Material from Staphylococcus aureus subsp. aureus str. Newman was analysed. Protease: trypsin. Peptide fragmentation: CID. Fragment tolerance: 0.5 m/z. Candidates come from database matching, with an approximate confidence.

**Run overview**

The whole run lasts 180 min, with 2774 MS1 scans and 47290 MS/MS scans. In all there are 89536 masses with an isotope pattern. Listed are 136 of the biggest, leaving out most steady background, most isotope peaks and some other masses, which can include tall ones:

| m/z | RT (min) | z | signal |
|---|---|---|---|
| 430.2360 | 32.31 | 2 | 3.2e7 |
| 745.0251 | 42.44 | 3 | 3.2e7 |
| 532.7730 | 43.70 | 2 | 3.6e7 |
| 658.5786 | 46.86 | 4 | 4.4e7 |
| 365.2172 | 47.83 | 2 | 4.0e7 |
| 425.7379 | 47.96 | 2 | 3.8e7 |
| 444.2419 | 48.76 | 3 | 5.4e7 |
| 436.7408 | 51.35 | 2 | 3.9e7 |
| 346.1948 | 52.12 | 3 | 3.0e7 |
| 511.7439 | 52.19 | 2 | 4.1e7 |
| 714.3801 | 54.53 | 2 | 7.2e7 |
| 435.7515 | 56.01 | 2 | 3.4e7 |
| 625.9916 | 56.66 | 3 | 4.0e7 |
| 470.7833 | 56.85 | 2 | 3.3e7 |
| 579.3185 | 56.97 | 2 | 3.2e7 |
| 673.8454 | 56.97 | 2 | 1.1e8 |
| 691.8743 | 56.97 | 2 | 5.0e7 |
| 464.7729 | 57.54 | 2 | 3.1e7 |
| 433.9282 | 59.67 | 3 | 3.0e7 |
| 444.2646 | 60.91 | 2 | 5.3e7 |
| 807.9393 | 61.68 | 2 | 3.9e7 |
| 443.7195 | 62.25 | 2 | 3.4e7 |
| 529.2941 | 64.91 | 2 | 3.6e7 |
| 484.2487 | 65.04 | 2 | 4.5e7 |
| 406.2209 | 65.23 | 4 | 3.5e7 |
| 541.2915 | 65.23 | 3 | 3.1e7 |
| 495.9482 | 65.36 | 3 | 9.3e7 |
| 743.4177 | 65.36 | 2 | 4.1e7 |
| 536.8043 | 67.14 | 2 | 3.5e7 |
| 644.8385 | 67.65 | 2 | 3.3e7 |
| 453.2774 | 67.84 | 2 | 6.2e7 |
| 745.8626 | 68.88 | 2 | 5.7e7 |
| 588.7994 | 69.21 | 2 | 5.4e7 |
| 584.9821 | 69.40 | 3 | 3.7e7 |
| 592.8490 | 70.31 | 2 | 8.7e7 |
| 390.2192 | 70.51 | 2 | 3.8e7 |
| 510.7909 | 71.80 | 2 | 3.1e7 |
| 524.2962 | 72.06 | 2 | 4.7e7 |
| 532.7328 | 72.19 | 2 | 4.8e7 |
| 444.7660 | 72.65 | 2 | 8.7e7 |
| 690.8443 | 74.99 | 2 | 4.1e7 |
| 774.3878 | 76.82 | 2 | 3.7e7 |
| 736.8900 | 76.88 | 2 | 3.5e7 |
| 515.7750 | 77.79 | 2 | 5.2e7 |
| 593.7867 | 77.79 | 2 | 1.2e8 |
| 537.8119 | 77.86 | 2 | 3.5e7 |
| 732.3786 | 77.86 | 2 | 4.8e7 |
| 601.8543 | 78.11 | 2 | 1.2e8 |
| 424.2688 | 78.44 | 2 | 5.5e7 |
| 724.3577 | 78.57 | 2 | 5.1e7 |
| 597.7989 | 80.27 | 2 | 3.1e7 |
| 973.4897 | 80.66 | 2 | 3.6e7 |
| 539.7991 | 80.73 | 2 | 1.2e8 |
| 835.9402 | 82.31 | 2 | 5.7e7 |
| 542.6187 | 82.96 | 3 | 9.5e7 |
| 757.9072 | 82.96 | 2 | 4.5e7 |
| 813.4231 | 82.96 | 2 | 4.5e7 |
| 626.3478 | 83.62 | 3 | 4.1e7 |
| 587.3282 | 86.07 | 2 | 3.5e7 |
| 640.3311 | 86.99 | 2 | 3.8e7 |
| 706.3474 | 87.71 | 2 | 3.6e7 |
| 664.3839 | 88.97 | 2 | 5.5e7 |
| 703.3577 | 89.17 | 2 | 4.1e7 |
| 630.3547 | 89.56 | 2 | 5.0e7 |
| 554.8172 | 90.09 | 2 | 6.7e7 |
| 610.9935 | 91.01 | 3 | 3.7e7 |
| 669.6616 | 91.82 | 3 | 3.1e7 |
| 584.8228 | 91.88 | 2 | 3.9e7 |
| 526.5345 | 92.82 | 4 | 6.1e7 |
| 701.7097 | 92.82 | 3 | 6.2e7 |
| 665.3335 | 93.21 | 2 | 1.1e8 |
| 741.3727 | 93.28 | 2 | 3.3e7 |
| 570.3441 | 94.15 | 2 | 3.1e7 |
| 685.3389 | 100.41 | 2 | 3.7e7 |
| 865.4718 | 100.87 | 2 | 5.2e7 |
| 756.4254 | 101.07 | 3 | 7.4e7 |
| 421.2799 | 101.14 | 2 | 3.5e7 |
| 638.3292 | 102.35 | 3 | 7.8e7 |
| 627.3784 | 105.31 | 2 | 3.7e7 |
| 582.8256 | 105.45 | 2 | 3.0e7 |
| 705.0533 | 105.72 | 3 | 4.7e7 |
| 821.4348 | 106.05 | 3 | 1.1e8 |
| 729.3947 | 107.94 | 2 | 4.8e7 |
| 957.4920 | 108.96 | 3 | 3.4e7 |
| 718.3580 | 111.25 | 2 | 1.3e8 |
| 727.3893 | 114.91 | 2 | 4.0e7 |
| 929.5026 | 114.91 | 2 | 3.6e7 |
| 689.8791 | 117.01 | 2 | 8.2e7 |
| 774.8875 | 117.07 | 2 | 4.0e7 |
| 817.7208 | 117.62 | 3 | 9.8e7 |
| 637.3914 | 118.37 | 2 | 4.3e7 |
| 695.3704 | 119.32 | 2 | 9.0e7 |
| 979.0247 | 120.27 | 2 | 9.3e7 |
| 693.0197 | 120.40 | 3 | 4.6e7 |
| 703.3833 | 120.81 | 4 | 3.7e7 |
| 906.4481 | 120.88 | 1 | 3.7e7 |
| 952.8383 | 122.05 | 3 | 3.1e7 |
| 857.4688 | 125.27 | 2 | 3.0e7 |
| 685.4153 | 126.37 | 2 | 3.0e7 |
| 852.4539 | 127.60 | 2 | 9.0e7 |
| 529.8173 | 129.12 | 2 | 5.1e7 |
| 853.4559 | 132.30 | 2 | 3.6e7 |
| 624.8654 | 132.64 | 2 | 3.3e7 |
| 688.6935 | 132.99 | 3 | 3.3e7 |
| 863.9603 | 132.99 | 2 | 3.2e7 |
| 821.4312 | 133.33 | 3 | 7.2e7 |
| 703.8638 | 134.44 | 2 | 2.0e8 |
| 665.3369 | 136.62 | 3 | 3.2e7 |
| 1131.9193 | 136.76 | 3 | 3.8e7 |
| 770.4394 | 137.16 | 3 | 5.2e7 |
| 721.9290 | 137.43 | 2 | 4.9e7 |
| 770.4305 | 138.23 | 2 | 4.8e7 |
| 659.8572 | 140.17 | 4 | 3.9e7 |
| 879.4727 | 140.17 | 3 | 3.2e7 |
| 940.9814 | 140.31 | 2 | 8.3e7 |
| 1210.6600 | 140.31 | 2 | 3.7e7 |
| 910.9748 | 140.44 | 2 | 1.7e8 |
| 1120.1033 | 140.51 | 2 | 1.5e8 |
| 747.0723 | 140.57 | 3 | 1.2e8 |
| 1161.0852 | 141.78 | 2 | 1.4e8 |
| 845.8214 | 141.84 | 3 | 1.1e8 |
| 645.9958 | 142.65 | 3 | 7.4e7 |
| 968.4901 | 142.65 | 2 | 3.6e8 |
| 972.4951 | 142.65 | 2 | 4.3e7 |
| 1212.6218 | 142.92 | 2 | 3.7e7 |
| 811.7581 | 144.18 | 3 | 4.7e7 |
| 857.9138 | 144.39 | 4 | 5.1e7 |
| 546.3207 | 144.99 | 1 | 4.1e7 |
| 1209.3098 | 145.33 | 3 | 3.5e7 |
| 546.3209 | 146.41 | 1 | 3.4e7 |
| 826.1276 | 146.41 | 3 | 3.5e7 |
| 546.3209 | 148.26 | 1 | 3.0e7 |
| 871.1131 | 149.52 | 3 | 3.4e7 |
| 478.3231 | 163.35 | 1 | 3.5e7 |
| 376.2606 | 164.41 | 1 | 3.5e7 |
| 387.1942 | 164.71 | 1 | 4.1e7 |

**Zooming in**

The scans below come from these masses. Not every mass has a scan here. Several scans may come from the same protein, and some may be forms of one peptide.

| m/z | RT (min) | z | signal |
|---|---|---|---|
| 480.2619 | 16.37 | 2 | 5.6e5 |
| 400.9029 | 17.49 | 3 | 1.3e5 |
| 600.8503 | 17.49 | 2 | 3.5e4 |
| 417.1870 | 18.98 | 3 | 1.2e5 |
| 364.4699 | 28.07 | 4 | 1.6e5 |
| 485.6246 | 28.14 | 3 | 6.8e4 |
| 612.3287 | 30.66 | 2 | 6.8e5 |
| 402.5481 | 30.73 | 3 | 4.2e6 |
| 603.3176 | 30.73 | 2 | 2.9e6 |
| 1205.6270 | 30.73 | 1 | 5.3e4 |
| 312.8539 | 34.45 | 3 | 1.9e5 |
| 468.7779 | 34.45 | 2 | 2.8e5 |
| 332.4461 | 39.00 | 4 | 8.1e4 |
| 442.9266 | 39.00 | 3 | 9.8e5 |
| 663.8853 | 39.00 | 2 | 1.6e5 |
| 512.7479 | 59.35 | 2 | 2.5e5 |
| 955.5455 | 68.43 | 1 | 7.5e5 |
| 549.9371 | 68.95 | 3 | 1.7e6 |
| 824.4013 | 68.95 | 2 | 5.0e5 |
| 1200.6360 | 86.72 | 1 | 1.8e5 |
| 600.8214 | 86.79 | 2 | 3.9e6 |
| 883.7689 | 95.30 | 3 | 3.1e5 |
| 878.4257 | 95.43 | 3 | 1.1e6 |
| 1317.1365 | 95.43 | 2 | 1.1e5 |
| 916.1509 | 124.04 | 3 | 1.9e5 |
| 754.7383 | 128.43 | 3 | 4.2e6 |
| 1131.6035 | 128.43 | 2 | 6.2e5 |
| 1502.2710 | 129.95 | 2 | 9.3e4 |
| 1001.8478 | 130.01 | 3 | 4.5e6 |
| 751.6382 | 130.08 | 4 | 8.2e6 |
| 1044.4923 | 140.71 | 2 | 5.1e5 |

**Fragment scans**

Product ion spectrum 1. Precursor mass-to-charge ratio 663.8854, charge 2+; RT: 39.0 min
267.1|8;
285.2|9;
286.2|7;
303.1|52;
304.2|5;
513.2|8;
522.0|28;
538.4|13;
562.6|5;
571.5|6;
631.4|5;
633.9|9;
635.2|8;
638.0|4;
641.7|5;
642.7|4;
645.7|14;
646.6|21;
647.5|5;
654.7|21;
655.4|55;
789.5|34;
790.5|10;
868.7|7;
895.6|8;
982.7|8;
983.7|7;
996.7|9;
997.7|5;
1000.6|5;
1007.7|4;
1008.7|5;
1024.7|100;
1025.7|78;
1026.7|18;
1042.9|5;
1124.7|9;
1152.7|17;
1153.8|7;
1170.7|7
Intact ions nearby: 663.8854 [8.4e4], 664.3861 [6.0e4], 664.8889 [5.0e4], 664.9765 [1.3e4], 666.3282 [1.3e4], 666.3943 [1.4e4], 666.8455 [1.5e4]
Top candidate: GKVPRPIFEQR (0.99)
Protein: Trigger factor (tig, P66934)
Interpreted peaks:
267.1|8 "b3-H2O";
285.2|9 "b3";
286.2|7 "?";
303.1|52 "y2";
304.2|5 "?";
513.2|8 "?";
522.0|28 "y8^2";
538.4|13 "b5";
562.6|5 "?";
571.5|6 "y9^2";
631.4|5 "?";
633.9|9 "?";
635.2|8 "?";
638.0|4 "?";
641.7|5 "?";
642.7|4 "?";
645.7|14 "?";
646.6|21 "?";
647.5|5 "?";
654.7|21 "parent-H2O^2";
655.4|55 "?";
789.5|34 "y6";
790.5|10 "y6 isotope";
868.7|7 "?";
895.6|8 "b8";
982.7|8 "?";
983.7|7 "?";
996.7|9 "a9";
997.7|5 "?";
1000.6|5 "?";
1007.7|4 "b9-NH3";
1008.7|5 "?";
1024.7|100 "b9";
1025.7|78 "b9 isotope";
1026.7|18 "?";
1042.9|5 "?";
1124.7|9 "y9-NH3 or a10";
1152.7|17 "b10";
1153.8|7 "b10 isotope";
1170.7|7 "?"

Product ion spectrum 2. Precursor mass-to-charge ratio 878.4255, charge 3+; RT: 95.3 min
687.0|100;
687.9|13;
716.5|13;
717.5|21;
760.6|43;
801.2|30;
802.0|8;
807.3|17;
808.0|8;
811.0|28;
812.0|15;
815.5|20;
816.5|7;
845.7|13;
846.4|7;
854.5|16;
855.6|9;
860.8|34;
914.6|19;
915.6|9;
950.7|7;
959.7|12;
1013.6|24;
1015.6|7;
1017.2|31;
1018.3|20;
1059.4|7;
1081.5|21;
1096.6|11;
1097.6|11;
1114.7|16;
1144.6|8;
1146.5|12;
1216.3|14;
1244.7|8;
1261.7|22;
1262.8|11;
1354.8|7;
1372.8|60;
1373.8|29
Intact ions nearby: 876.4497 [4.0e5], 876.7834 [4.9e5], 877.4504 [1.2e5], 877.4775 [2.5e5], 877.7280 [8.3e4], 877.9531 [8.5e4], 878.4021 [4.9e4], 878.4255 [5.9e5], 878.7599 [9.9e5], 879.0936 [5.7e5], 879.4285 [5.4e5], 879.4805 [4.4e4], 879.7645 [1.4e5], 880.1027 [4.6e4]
Top candidate: VDEEKDVVVTFPEEYHAEELAGK (0.99)
Protein: Trigger factor (tig, P66934)
Interpreted peaks:
687.0|100 "y12^2";
687.9|13 "?";
716.5|13 "b6";
717.5|21 "y7";
760.6|43 "y13^2";
801.2|30 "?";
802.0|8 "?";
807.3|17 "y21^3";
808.0|8 "?";
811.0|28 "y14^2 or b21^3";
812.0|15 "?";
815.5|20 "b7";
816.5|7 "b7 isotope";
845.7|13 "y22^3";
846.4|7 "?";
854.5|16 "y8";
855.6|9 "y8 isotope";
860.8|34 "y15^2";
914.6|19 "b8";
915.6|9 "b8 isotope";
950.7|7 "?";
959.7|12 "y17^2";
1013.6|24 "b9";
1015.6|7 "?";
1017.2|31 "y18^2";
1018.3|20 "?";
1059.4|7 "b18^2";
1081.5|21 "y19^2";
1096.6|11 "b10-H2O";
1097.6|11 "b10-NH3";
1114.7|16 "b10 or b19-H2O^2";
1144.6|8 "?";
1146.5|12 "y10";
1216.3|14 "?";
1244.7|8 "?";
1261.7|22 "b11";
1262.8|11 "b11 isotope";
1354.8|7 "?";
1372.8|60 "y12";
1373.8|29 "y12 isotope"

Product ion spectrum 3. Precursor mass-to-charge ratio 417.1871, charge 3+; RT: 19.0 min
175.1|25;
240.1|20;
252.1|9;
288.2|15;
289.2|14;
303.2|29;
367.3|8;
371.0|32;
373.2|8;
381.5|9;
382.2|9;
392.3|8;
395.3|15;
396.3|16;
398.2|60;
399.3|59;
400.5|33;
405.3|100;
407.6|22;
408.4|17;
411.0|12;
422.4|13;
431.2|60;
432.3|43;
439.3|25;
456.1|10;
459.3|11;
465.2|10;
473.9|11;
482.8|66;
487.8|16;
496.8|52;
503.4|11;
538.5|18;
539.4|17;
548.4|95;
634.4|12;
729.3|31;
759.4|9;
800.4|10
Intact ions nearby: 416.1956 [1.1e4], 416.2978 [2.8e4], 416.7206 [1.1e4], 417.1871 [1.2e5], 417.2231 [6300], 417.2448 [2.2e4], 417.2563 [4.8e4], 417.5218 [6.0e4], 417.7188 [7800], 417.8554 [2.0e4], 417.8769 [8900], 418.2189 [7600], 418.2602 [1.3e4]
Top candidate: EQMKDDAEQR (0.99)
Protein: Trigger factor (tig, P66934)
Interpreted peaks:
175.1|25 "y1";
240.1|20 "b2-H2O";
252.1|9 "?";
288.2|15 "y7^3";
289.2|14 "?";
303.2|29 "y2";
367.3|8 "y6^2";
371.0|32 "?";
373.2|8 "?";
381.5|9 "?";
382.2|9 "?";
392.3|8 "?";
395.3|15 "?";
396.3|16 "?";
398.2|60 "?";
399.3|59 "?";
400.5|33 "?";
405.3|100 "?";
407.6|22 "?";
408.4|17 "?";
411.0|12 "?";
422.4|13 "y7-H2O^2";
431.2|60 "y7^2";
432.3|43 "?";
439.3|25 "?";
456.1|10 "?";
459.3|11 "?";
465.2|10 "b8-H2O^2";
473.9|11 "?";
482.8|66 "?";
487.8|16 "?";
496.8|52 "y8^2";
503.4|11 "y4";
538.5|18 "b9^2";
539.4|17 "?";
548.4|95 "?";
634.4|12 "?";
729.3|31 "?";
759.4|9 "?";
800.4|10 "?"

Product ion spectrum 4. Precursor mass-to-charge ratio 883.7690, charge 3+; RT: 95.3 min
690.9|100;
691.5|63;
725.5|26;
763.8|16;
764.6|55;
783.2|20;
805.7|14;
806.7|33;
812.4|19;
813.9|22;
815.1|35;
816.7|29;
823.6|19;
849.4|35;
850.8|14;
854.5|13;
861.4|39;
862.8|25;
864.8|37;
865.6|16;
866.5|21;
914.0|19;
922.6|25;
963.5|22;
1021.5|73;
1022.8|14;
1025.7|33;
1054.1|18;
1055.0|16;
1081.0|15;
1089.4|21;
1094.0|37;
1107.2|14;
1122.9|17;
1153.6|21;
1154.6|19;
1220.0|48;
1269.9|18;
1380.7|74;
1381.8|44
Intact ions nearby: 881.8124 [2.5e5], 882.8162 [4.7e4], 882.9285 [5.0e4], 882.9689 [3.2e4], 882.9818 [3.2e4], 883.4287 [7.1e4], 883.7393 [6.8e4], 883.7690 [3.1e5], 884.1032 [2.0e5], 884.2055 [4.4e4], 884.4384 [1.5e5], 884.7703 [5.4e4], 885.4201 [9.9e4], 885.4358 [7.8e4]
Top candidate: VDEEK[Label:13C(6)15N(2)]DVVVTFPEEYHAEELAGK[Label:13C(6)15N(2)] (0.99)
Protein: Trigger factor (tig, P66934)
Interpreted peaks:
690.9|100 "y12^2";
691.5|63 "?";
725.5|26 "y7";
763.8|16 "?";
764.6|55 "y13^2";
783.2|20 "?";
805.7|14 "?";
806.7|33 "?";
812.4|19 "?";
813.9|22 "?";
815.1|35 "y14^2";
816.7|29 "?";
823.6|19 "b7";
849.4|35 "?";
850.8|14 "?";
854.5|13 "?";
861.4|39 "?";
862.8|25 "y8";
864.8|37 "y15^2";
865.6|16 "?";
866.5|21 "?";
914.0|19 "y16^2";
922.6|25 "b8";
963.5|22 "?";
1021.5|73 "b9 or y18^2";
1022.8|14 "?";
1025.7|33 "y9";
1054.1|18 "b18-H2O^2";
1055.0|16 "?";
1081.0|15 "?";
1089.4|21 "y19^2";
1094.0|37 "?";
1107.2|14 "?";
1122.9|17 "?";
1153.6|21 "y20^2";
1154.6|19 "?";
1220.0|48 "b21^2";
1269.9|18 "b11";
1380.7|74 "y12";
1381.8|44 "y12 isotope"

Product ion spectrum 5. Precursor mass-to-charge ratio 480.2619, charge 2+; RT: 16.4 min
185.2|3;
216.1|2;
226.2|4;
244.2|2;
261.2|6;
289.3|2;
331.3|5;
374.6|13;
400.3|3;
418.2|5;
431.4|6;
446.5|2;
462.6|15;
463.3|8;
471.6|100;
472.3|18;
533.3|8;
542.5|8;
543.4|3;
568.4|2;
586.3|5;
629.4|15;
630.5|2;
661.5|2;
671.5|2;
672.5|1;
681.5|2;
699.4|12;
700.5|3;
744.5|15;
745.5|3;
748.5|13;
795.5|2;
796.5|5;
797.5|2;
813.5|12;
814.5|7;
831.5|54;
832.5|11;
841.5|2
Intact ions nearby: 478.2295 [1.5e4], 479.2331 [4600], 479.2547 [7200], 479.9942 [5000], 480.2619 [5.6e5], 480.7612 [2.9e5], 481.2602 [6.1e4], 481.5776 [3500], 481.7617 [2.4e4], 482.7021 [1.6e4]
Top candidate: KSDSPALNK (0.99)
Protein: Small ribosomal subunit protein uS12 (rpsL, A6QEJ7)
Interpreted peaks:
185.2|3 "?";
216.1|2 "?";
226.2|4 "?";
244.2|2 "y2-NH3";
261.2|6 "y2";
289.3|2 "?";
331.3|5 "b3";
374.6|13 "?";
400.3|3 "b4-H2O";
418.2|5 "b4";
431.4|6 "?";
446.5|2 "?";
462.6|15 "?";
463.3|8 "?";
471.6|100 "parent-H2O^2";
472.3|18 "?";
533.3|8 "?";
542.5|8 "y5";
543.4|3 "y5 isotope";
568.4|2 "b6-H2O";
586.3|5 "b6";
629.4|15 "y6";
630.5|2 "y6 isotope";
661.5|2 "?";
671.5|2 "?";
672.5|1 "?";
681.5|2 "b7-H2O";
699.4|12 "b7";
700.5|3 "b7 isotope";
744.5|15 "y7";
745.5|3 "y7 isotope";
748.5|13 "?";
795.5|2 "b8-H2O";
796.5|5 "b8-NH3";
797.5|2 "b8-NH3 isotope";
813.5|12 "b8";
814.5|7 "?";
831.5|54 "y8";
832.5|11 "y8 isotope";
841.5|2 "?"

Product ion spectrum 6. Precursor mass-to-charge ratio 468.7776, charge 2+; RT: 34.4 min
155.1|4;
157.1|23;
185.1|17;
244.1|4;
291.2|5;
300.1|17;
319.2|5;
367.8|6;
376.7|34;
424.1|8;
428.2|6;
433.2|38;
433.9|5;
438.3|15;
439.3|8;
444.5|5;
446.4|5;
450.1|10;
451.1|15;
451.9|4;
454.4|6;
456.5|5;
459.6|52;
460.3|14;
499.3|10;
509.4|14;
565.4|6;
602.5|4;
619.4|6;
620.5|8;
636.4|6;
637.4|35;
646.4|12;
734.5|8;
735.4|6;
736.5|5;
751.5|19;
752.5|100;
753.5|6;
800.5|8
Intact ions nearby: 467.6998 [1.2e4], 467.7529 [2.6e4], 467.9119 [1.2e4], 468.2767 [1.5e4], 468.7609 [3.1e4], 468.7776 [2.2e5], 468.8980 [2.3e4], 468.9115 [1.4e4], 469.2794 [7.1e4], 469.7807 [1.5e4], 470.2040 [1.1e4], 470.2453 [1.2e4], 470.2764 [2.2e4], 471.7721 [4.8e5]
Top candidate: ALDQAFK[Label:13C(6)15N(2)]K[Label:13C(6)15N(2)] (0.99)
Protein: Trigger factor (tig, P66934)
Interpreted peaks:
155.1|4 "y1";
157.1|23 "a2";
185.1|17 "b2";
244.1|4 "?";
291.2|5 "y2";
300.1|17 "b3";
319.2|5 "y5^2";
367.8|6 "?";
376.7|34 "y6^2";
424.1|8 "?";
428.2|6 "b4";
433.2|38 "y7^2";
433.9|5 "?";
438.3|15 "y3";
439.3|8 "?";
444.5|5 "?";
446.4|5 "?";
450.1|10 "?";
451.1|15 "?";
451.9|4 "?";
454.4|6 "?";
456.5|5 "?";
459.6|52 "parent-H2O^2";
460.3|14 "?";
499.3|10 "b5";
509.4|14 "y4";
565.4|6 "?";
602.5|4 "?";
619.4|6 "y5-H2O";
620.5|8 "?";
636.4|6 "?";
637.4|35 "y5";
646.4|12 "b6";
734.5|8 "y6-H2O";
735.4|6 "?";
736.5|5 "?";
751.5|19 "?";
752.5|100 "y6";
753.5|6 "y6 isotope";
800.5|8 "?"

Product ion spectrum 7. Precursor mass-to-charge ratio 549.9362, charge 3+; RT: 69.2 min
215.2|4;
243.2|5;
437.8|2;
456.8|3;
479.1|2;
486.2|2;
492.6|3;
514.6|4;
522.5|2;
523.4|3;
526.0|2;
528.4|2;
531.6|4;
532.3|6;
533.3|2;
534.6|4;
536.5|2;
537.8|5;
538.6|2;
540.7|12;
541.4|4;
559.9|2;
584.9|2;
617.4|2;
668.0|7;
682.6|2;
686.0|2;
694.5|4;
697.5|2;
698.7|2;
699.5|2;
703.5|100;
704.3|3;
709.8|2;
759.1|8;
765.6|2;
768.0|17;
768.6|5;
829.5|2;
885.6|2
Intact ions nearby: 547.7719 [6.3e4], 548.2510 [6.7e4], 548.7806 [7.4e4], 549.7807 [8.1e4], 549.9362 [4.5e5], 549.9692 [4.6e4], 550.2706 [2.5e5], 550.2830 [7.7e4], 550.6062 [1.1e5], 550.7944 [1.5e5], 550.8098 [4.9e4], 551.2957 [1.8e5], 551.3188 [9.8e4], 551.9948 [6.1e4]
Top candidate: IEATDEDIDKELEK (0.90)
Protein: Trigger factor (tig, P66934)
Interpreted peaks:
215.2|4 "a2";
243.2|5 "b2";
437.8|2 "y7^2";
456.8|3 "?";
479.1|2 "?";
486.2|2 "?";
492.6|3 "?";
514.6|4 "?";
522.5|2 "?";
523.4|3 "?";
526.0|2 "?";
528.4|2 "?";
531.6|4 "?";
532.3|6 "?";
533.3|2 "?";
534.6|4 "?";
536.5|2 "?";
537.8|5 "?";
538.6|2 "?";
540.7|12 "?";
541.4|4 "?";
559.9|2 "y9^2";
584.9|2 "?";
617.4|2 "y10^2";
668.0|7 "y11^2";
682.6|2 "?";
686.0|2 "?";
694.5|4 "?";
697.5|2 "?";
698.7|2 "?";
699.5|2 "?";
703.5|100 "y12^2";
704.3|3 "?";
709.8|2 "?";
759.1|8 "y13-H2O^2";
765.6|2 "?";
768.0|17 "y13^2";
768.6|5 "?";
829.5|2 "?";
885.6|2 "?"

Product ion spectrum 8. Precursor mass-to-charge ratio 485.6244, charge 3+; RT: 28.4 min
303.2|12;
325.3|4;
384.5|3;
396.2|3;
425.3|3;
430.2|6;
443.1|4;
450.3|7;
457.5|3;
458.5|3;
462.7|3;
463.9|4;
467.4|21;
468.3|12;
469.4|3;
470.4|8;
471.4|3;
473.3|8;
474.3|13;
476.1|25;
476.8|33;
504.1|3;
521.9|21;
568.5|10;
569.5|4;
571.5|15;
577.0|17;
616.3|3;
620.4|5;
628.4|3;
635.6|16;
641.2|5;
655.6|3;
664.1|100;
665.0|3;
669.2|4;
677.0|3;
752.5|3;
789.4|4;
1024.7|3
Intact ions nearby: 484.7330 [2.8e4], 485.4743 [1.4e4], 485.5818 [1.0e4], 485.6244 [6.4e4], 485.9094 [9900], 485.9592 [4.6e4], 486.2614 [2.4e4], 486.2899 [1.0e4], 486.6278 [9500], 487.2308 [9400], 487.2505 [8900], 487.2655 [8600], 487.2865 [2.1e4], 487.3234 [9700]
Compared with scan 1, this peptide measures about 128.10 Da heavier. The peaks in common include that scan's y2, y6, y8^2 and y9^2.
Top candidate: KGKVPRPIFEQR (0.99)
Protein: Trigger factor (tig, P66934)
Interpreted peaks:
303.2|12 "y2";
325.3|4 "?";
384.5|3 "?";
396.2|3 "b4-NH3";
425.3|3 "?";
430.2|6 "?";
443.1|4 "?";
450.3|7 "?";
457.5|3 "?";
458.5|3 "?";
462.7|3 "?";
463.9|4 "?";
467.4|21 "?";
468.3|12 "?";
469.4|3 "?";
470.4|8 "?";
471.4|3 "?";
473.3|8 "y7^2";
474.3|13 "?";
476.1|25 "?";
476.8|33 "?";
504.1|3 "?";
521.9|21 "y8^2";
568.5|10 "?";
569.5|4 "?";
571.5|15 "y9^2";
577.0|17 "b10^2";
616.3|3 "?";
620.4|5 "?";
628.4|3 "?";
635.6|16 "y10^2";
641.2|5 "b11^2";
655.6|3 "?";
664.1|100 "y11^2";
665.0|3 "?";
669.2|4 "?";
677.0|3 "?";
752.5|3 "?";
789.4|4 "y6";
1024.7|3 "?"

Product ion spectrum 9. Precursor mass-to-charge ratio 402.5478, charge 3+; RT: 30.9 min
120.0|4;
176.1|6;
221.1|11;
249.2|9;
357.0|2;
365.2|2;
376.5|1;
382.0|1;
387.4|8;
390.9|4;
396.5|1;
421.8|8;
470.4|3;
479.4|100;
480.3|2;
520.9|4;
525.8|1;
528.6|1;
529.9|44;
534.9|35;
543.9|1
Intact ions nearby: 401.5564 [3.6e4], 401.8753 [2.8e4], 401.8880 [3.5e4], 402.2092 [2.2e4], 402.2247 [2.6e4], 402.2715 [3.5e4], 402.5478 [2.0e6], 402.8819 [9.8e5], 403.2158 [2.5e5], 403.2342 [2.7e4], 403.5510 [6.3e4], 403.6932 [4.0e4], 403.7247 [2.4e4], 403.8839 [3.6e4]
Top candidate: FTDLNSPQKR (0.99)
Protein: Small ribosomal subunit protein uS12 (rpsL, A6QEJ7)
Interpreted peaks:
120.0|4 "?";
176.1|6 "?";
221.1|11 "a2";
249.2|9 "b2";
357.0|2 "?";
365.2|2 "y6^2";
376.5|1 "?";
382.0|1 "?";
387.4|8 "?";
390.9|4 "?";
396.5|1 "?";
421.8|8 "y7^2";
470.4|3 "y8-H2O^2";
479.4|100 "y8^2";
480.3|2 "?";
520.9|4 "y9-H2O^2";
525.8|1 "?";
528.6|1 "?";
529.9|44 "y9^2";
534.9|35 "?";
543.9|1 "?"

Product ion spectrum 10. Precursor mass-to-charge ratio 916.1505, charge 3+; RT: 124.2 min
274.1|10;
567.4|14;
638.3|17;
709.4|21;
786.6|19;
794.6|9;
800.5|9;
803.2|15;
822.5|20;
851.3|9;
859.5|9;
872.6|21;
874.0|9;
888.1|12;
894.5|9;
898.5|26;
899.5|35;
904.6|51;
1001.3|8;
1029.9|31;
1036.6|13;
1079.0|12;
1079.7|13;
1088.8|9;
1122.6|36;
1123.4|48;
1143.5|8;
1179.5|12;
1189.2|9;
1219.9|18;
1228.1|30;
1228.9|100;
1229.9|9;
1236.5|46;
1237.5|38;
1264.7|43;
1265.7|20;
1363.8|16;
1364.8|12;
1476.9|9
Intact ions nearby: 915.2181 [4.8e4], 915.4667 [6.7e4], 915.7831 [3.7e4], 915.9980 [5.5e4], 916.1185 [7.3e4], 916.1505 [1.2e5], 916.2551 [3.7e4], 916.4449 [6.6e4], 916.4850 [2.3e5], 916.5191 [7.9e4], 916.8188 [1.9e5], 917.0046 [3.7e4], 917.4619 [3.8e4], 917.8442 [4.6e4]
Top candidate: QFNISVEDIKNTLGNTDIIKNDVR (0.90)
Protein: Trigger factor (tig, P66934)
Interpreted peaks:
274.1|10 "y2";
567.4|14 "?";
638.3|17 "?";
709.4|21 "?";
786.6|19 "y21^3 or y14^2";
794.6|9 "?";
800.5|9 "b7-H2O";
803.2|15 "?";
822.5|20 "?";
851.3|9 "y15^2";
859.5|9 "?";
872.6|21 "?";
874.0|9 "?";
888.1|12 "b16^2";
894.5|9 "?";
898.5|26 "y16-H2O^2";
899.5|35 "?";
904.6|51 "?";
1001.3|8 "?";
1029.9|31 "y18^2";
1036.6|13 "?";
1079.0|12 "y19^2";
1079.7|13 "?";
1088.8|9 "?";
1122.6|36 "y20^2 or b20^2";
1123.4|48 "?";
1143.5|8 "?";
1179.5|12 "y21^2 or b21^2";
1189.2|9 "?";
1219.9|18 "?";
1228.1|30 "b22-H2O^2 or y22-NH3^2";
1228.9|100 "?";
1229.9|9 "?";
1236.5|46 "y22^2";
1237.5|38 "?";
1264.7|43 "?";
1265.7|20 "?";
1363.8|16 "?";
1364.8|12 "?";
1476.9|9 "?"

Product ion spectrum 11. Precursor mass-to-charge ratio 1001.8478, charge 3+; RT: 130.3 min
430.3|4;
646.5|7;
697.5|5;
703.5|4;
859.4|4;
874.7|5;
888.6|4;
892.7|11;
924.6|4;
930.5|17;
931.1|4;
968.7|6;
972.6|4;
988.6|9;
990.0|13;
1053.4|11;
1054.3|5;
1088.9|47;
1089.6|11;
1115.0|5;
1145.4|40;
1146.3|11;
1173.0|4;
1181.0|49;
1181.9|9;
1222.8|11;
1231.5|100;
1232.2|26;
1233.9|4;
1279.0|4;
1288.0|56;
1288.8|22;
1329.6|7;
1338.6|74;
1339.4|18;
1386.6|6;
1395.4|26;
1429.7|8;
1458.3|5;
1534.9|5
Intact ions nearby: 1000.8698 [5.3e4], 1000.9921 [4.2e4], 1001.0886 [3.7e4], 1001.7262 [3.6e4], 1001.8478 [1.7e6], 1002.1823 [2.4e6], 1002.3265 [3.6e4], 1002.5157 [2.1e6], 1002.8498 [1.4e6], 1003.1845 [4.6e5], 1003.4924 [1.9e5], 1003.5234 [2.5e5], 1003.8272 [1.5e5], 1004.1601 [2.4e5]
Top candidate: TNLTLTAIAEAEKIEATDEDIDKELEK (0.99)
Protein: Trigger factor (tig, P66934)
Interpreted peaks:
430.3|4 "b4";
646.5|7 "y5";
697.5|5 "b7-H2O";
703.5|4 "y12^2";
859.4|4 "?";
874.7|5 "y7";
888.6|4 "y15^2";
892.7|11 "y24^3";
924.6|4 "?";
930.5|17 "y25^3";
931.1|4 "?";
968.7|6 "?";
972.6|4 "y8-NH3";
988.6|9 "y17^2";
990.0|13 "?";
1053.4|11 "y18^2";
1054.3|5 "?";
1088.9|47 "y19^2";
1089.6|11 "?";
1115.0|5 "?";
1145.4|40 "y20^2";
1146.3|11 "?";
1173.0|4 "?";
1181.0|49 "y21^2";
1181.9|9 "?";
1222.8|11 "?";
1231.5|100 "y22^2";
1232.2|26 "?";
1233.9|4 "?";
1279.0|4 "?";
1288.0|56 "y23^2";
1288.8|22 "?";
1329.6|7 "?";
1338.6|74 "y24^2";
1339.4|18 "?";
1386.6|6 "?";
1395.4|26 "?";
1429.7|8 "?";
1458.3|5 "?";
1534.9|5 "y13"

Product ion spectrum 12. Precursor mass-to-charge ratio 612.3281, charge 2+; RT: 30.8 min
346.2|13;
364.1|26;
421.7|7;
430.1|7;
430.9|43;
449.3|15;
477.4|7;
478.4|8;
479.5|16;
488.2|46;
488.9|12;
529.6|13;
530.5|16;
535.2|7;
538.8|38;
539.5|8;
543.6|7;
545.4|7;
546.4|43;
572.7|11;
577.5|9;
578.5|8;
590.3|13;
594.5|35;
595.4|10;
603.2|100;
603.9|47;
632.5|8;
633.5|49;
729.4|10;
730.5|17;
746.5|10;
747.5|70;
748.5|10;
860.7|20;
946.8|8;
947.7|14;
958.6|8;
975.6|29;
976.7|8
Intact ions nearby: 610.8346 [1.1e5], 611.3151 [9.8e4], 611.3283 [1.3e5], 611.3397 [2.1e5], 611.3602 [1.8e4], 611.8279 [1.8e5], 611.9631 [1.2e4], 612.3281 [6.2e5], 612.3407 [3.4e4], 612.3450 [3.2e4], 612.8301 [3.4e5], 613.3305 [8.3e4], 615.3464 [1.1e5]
Against scan 9, this peptide measures about 18.02 Da heavier. Moved by the same mass, divided by the ion's charge: that scan's y7^2 to 430.9, y8^2 to 488.2, y9^2 to 538.8.
Top candidate: FTDLNSPQK[Label:13C(6)15N(2)]R[Label:13C(6)15N(4)] (0.99)
Protein: Small ribosomal subunit protein uS12 (rpsL, A6QEJ7)
Interpreted peaks:
346.2|13 "b3-H2O";
364.1|26 "b3";
421.7|7 "?";
430.1|7 "?";
430.9|43 "y7^2";
449.3|15 "y3 or a4";
477.4|7 "b4";
478.4|8 "?";
479.5|16 "y8-H2O^2";
488.2|46 "y8^2";
488.9|12 "?";
529.6|13 "?";
530.5|16 "?";
535.2|7 "?";
538.8|38 "y9^2";
539.5|8 "?";
543.6|7 "?";
545.4|7 "?";
546.4|43 "y4";
572.7|11 "?";
577.5|9 "?";
578.5|8 "?";
590.3|13 "?";
594.5|35 "?";
595.4|10 "?";
603.2|100 "parent-H2O^2";
603.9|47 "?";
632.5|8 "?";
633.5|49 "y5";
729.4|10 "y6-H2O";
730.5|17 "y6-NH3";
746.5|10 "?";
747.5|70 "y6";
748.5|10 "y6 isotope";
860.7|20 "y7";
946.8|8 "?";
947.7|14 "?";
958.6|8 "y8-NH3";
975.6|29 "y8";
976.7|8 "y8 isotope"

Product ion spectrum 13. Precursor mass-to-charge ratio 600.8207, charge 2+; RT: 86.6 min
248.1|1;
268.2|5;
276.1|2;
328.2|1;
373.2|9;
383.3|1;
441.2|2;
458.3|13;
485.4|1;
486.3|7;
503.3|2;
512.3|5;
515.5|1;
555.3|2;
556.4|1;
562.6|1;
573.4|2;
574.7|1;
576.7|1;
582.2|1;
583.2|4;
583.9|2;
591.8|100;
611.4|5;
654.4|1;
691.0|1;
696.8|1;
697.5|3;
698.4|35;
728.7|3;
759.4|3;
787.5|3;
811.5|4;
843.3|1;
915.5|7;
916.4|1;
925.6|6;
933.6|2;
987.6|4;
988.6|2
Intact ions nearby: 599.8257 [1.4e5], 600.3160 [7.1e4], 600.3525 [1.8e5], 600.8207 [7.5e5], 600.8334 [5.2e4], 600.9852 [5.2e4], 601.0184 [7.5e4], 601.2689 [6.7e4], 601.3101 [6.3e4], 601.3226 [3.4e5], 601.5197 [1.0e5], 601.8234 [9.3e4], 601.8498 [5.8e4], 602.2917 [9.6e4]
Top candidate: QFNISVEDIK[Label:13C(6)15N(2)] (0.99)
Protein: Trigger factor (tig, P66934)
Interpreted peaks:
248.1|1 "?";
268.2|5 "y2";
276.1|2 "?";
328.2|1 "?";
373.2|9 "b3-NH3";
383.3|1 "y3";
441.2|2 "?";
458.3|13 "?";
485.4|1 "?";
486.3|7 "b4-NH3";
503.3|2 "?";
512.3|5 "y4";
515.5|1 "?";
555.3|2 "?";
556.4|1 "?";
562.6|1 "?";
573.4|2 "b5-NH3";
574.7|1 "?";
576.7|1 "?";
582.2|1 "?";
583.2|4 "?";
583.9|2 "?";
591.8|100 "parent-H2O^2";
611.4|5 "y5";
654.4|1 "?";
691.0|1 "?";
696.8|1 "?";
697.5|3 "?";
698.4|35 "y6";
728.7|3 "?";
759.4|3 "?";
787.5|3 "?";
811.5|4 "y7";
843.3|1 "?";
915.5|7 "b8-H2O";
916.4|1 "?";
925.6|6 "y8";
933.6|2 "?";
987.6|4 "?";
988.6|2 "?"

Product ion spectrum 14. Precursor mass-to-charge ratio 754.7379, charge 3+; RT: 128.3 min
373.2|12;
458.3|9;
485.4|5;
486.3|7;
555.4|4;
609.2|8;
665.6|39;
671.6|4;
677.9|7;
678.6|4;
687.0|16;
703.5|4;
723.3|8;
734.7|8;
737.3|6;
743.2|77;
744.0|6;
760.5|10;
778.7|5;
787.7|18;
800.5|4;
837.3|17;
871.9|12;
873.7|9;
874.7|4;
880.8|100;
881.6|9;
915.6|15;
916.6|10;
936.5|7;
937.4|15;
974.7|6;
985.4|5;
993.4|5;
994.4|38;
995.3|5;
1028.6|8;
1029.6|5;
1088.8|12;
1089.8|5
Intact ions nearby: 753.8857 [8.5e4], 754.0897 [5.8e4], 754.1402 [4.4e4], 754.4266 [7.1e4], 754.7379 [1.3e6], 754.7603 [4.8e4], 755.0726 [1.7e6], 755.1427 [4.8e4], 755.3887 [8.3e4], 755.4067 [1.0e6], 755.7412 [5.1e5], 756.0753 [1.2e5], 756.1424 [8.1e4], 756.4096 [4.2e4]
Compared with scan 10, the neutral mass is about 484.24 Da lighter. Moved by the same mass, divided by the ion's charge: scan 10's y15^2 to 609.2 (y11^2 here), y18^2 to 787.7 (y14^2 here), y22^2 to 994.4 (y18^2 here).
Top candidate: QFNISVEDIKNTLGNTDIIK (0.99)
Protein: Trigger factor (tig, P66934)
Interpreted peaks:
373.2|12 "y3 or b3-NH3";
458.3|9 "?";
485.4|5 "b4-H2O";
486.3|7 "b4-NH3";
555.4|4 "?";
609.2|8 "y11^2";
665.6|39 "y12^2";
671.6|4 "b6-H2O";
677.9|7 "?";
678.6|4 "?";
687.0|16 "?";
703.5|4 "y6";
723.3|8 "y13^2";
734.7|8 "?";
737.3|6 "?";
743.2|77 "b13-H2O^2";
744.0|6 "?";
760.5|10 "y7";
778.7|5 "y14-H2O^2";
787.7|18 "y14^2";
800.5|4 "b7-H2O";
837.3|17 "y15^2 or b15^2";
871.9|12 "?";
873.7|9 "y8";
874.7|4 "y8 isotope";
880.8|100 "y16^2";
881.6|9 "?";
915.6|15 "b8-H2O";
916.6|10 "b8-H2O isotope";
936.5|7 "?";
937.4|15 "y17^2";
974.7|6 "y9";
985.4|5 "?";
993.4|5 "?";
994.4|38 "y18^2";
995.3|5 "?";
1028.6|8 "b9-H2O";
1029.6|5 "?";
1088.8|12 "y10";
1089.8|5 "y10 isotope"

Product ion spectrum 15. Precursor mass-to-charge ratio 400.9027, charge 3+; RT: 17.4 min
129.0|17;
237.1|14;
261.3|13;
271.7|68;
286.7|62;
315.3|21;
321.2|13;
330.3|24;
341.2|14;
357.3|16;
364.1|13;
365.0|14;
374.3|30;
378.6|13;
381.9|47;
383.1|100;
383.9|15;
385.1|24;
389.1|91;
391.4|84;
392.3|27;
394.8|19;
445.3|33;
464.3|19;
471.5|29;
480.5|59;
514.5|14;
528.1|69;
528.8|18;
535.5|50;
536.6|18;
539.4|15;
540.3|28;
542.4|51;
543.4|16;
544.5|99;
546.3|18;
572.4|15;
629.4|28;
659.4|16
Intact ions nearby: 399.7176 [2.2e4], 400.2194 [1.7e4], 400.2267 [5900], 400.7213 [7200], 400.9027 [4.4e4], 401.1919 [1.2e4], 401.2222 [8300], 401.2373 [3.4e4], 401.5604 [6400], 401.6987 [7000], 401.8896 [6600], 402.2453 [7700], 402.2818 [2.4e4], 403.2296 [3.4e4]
Relative to scan 5, this peptide measures about 241.18 Da heavier. Recurring here: scan 5's y2, y5 and y6. Shifted by that mass: that scan's b3 to 572.4 (b5 here), b4 to 659.4 (b6 here).
Top candidate: IKKSDSPALNK (0.99)
Protein: Small ribosomal subunit protein uS12 (rpsL, A6QEJ7)
Interpreted peaks:
129.0|17 "y1-H2O";
237.1|14 "?";
261.3|13 "y2";
271.7|68 "y5^2";
286.7|62 "b5^2";
315.3|21 "y6^2";
321.2|13 "?";
330.3|24 "b6^2";
341.2|14 "?";
357.3|16 "?";
364.1|13 "?";
365.0|14 "?";
374.3|30 "y3";
378.6|13 "?";
381.9|47 "?";
383.1|100 "?";
383.9|15 "?";
385.1|24 "?";
389.1|91 "?";
391.4|84 "?";
392.3|27 "?";
394.8|19 "?";
445.3|33 "y4";
464.3|19 "?";
471.5|29 "?";
480.5|59 "y9^2";
514.5|14 "?";
528.1|69 "b10^2";
528.8|18 "?";
535.5|50 "?";
536.6|18 "?";
539.4|15 "?";
540.3|28 "?";
542.4|51 "y5";
543.4|16 "y5 isotope";
544.5|99 "y10^2";
546.3|18 "?";
572.4|15 "b5";
629.4|28 "y6";
659.4|16 "b6"

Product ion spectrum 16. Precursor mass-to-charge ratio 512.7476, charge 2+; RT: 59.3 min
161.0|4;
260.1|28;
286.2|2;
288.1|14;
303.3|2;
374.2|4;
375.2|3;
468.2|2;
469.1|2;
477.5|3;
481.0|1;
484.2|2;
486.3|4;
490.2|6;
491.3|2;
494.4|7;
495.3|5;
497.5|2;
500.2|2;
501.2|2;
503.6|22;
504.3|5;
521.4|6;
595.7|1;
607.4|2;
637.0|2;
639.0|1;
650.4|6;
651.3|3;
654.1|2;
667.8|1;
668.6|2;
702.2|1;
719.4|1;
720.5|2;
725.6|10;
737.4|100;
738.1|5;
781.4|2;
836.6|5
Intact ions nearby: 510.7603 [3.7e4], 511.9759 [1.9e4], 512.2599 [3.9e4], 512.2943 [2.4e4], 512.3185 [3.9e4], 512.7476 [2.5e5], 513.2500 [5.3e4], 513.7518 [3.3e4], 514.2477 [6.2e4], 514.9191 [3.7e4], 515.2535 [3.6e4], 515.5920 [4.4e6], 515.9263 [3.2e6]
Top candidate: [Carbamidomethyl]-MVSEFAQR (0.85)
Protein: Trigger factor (tig, P66934)
Interpreted peaks:
161.0|4 "a1";
260.1|28 "a2";
286.2|2 "y2-NH3";
288.1|14 "b2";
303.3|2 "y2";
374.2|4 "y3";
375.2|3 "b3";
468.2|2 "?";
469.1|2 "?";
477.5|3 "?";
481.0|1 "?";
484.2|2 "?";
486.3|4 "b4-H2O";
490.2|6 "?";
491.3|2 "?";
494.4|7 "?";
495.3|5 "?";
497.5|2 "?";
500.2|2 "?";
501.2|2 "?";
503.6|22 "parent-H2O^2";
504.3|5 "?";
521.4|6 "y4";
595.7|1 "?";
607.4|2 "?";
637.0|2 "?";
639.0|1 "?";
650.4|6 "y5";
651.3|3 "b5";
654.1|2 "?";
667.8|1 "?";
668.6|2 "?";
702.2|1 "?";
719.4|1 "?";
720.5|2 "?";
725.6|10 "?";
737.4|100 "y6";
738.1|5 "?";
781.4|2 "?";
836.6|5 "y7"

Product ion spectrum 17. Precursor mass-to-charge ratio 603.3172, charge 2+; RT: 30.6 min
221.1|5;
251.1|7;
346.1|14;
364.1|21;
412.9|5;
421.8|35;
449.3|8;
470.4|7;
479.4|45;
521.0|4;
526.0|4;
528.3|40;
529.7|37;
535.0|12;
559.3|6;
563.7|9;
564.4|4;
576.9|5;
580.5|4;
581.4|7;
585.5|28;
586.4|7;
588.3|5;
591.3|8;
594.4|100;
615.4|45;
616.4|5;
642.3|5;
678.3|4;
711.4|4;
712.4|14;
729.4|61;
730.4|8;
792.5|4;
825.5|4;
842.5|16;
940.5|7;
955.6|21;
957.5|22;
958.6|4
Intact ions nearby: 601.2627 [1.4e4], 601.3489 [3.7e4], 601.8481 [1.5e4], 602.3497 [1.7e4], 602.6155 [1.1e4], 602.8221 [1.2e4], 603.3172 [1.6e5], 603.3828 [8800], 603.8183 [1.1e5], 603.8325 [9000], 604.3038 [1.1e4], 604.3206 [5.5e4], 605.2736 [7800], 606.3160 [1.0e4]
The same neutral mass as scan 9, in a different charge state and at about the same time. Shared peaks include scan 9's y7^2, y8^2 and y9^2.
Top candidate: FTDLNSPQKR (0.99)
Protein: Small ribosomal subunit protein uS12 (rpsL, A6QEJ7)
Interpreted peaks:
221.1|5 "a2";
251.1|7 "?";
346.1|14 "b3-H2O";
364.1|21 "b3";
412.9|5 "?";
421.8|35 "y7^2";
449.3|8 "a4";
470.4|7 "?";
479.4|45 "y8^2";
521.0|4 "?";
526.0|4 "?";
528.3|40 "y4";
529.7|37 "y9^2";
535.0|12 "?";
559.3|6 "?";
563.7|9 "?";
564.4|4 "?";
576.9|5 "?";
580.5|4 "?";
581.4|7 "?";
585.5|28 "?";
586.4|7 "?";
588.3|5 "?";
591.3|8 "b5";
594.4|100 "parent-H2O^2";
615.4|45 "y5";
616.4|5 "y5 isotope";
642.3|5 "?";
678.3|4 "b6";
711.4|4 "y6-H2O";
712.4|14 "y6-NH3";
729.4|61 "y6";
730.4|8 "y6 isotope";
792.5|4 "?";
825.5|4 "y7-NH3";
842.5|16 "y7";
940.5|7 "y8-NH3";
955.6|21 "?";
957.5|22 "y8";
958.6|4 "y8 isotope"

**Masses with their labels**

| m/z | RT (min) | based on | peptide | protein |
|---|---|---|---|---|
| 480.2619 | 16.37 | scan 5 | KSDSPALNK | rpsL |
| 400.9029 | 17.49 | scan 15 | IKKSDSPALNK | rpsL |
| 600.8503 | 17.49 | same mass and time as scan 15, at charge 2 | IKKSDSPALNK | rpsL |
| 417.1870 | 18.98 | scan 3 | EQMKDDAEQR | tig |
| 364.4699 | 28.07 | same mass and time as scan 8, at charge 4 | KGKVPRPIFEQR | tig |
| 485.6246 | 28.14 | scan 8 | KGKVPRPIFEQR | tig |
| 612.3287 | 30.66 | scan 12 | FTDLNSPQK[Label:13C(6)15N(2)]R[Label:13C(6)15N(4)] | rpsL |
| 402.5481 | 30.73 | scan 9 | FTDLNSPQKR | rpsL |
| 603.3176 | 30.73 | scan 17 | FTDLNSPQKR | rpsL |
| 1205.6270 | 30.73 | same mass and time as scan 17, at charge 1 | FTDLNSPQKR | rpsL |
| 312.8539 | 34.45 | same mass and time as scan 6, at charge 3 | ALDQAFK[Label:13C(6)15N(2)]K[Label:13C(6)15N(2)] | tig |
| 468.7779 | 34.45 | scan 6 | ALDQAFK[Label:13C(6)15N(2)]K[Label:13C(6)15N(2)] | tig |
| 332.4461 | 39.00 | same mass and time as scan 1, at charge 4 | GKVPRPIFEQR | tig |
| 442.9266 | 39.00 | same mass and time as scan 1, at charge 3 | GKVPRPIFEQR | tig |
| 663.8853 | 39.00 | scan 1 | GKVPRPIFEQR | tig |
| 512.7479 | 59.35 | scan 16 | [Carbamidomethyl]-MVSEFAQR | tig |
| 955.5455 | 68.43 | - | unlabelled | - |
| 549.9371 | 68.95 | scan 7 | IEATDEDIDKELEK | tig |
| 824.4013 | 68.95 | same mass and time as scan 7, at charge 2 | IEATDEDIDKELEK | tig |
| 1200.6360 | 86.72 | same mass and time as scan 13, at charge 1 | QFNISVEDIK[Label:13C(6)15N(2)] | tig |
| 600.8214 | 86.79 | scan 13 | QFNISVEDIK[Label:13C(6)15N(2)] | tig |
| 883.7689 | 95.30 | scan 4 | VDEEK[Label:13C(6)15N(2)]DVVVTFPEEYHAEELAGK[Label:13C(6)15N(2)] | tig |
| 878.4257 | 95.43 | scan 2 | VDEEKDVVVTFPEEYHAEELAGK | tig |
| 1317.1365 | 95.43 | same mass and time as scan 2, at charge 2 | VDEEKDVVVTFPEEYHAEELAGK | tig |
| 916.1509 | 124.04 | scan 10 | QFNISVEDIKNTLGNTDIIKNDVR | tig |
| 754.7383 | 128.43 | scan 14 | QFNISVEDIKNTLGNTDIIK | tig |
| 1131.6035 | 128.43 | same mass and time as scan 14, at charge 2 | QFNISVEDIKNTLGNTDIIK | tig |
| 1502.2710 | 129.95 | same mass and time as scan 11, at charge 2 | TNLTLTAIAEAEKIEATDEDIDKELEK | tig |
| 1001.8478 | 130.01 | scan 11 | TNLTLTAIAEAEKIEATDEDIDKELEK | tig |
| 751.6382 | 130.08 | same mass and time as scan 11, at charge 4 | TNLTLTAIAEAEKIEATDEDIDKELEK | tig |
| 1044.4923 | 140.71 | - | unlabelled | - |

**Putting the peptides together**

- Scans 1, 2, 3, 4, 6, 7, 8, 10, 11, 13, 14 and 16: 11 peptides of Trigger factor (tig, P66934). These scans cover residues 27-34, 46-57, 209-231, 316-323, 347-356, 359-385 and 389-412 of its 433 residues.
- Scans 5, 9, 12, 15 and 17: 3 peptides of Small ribosomal subunit protein uS12 (rpsL, A6QEJ7). These scans cover residues 16-26 and 35-44 of its 137 residues.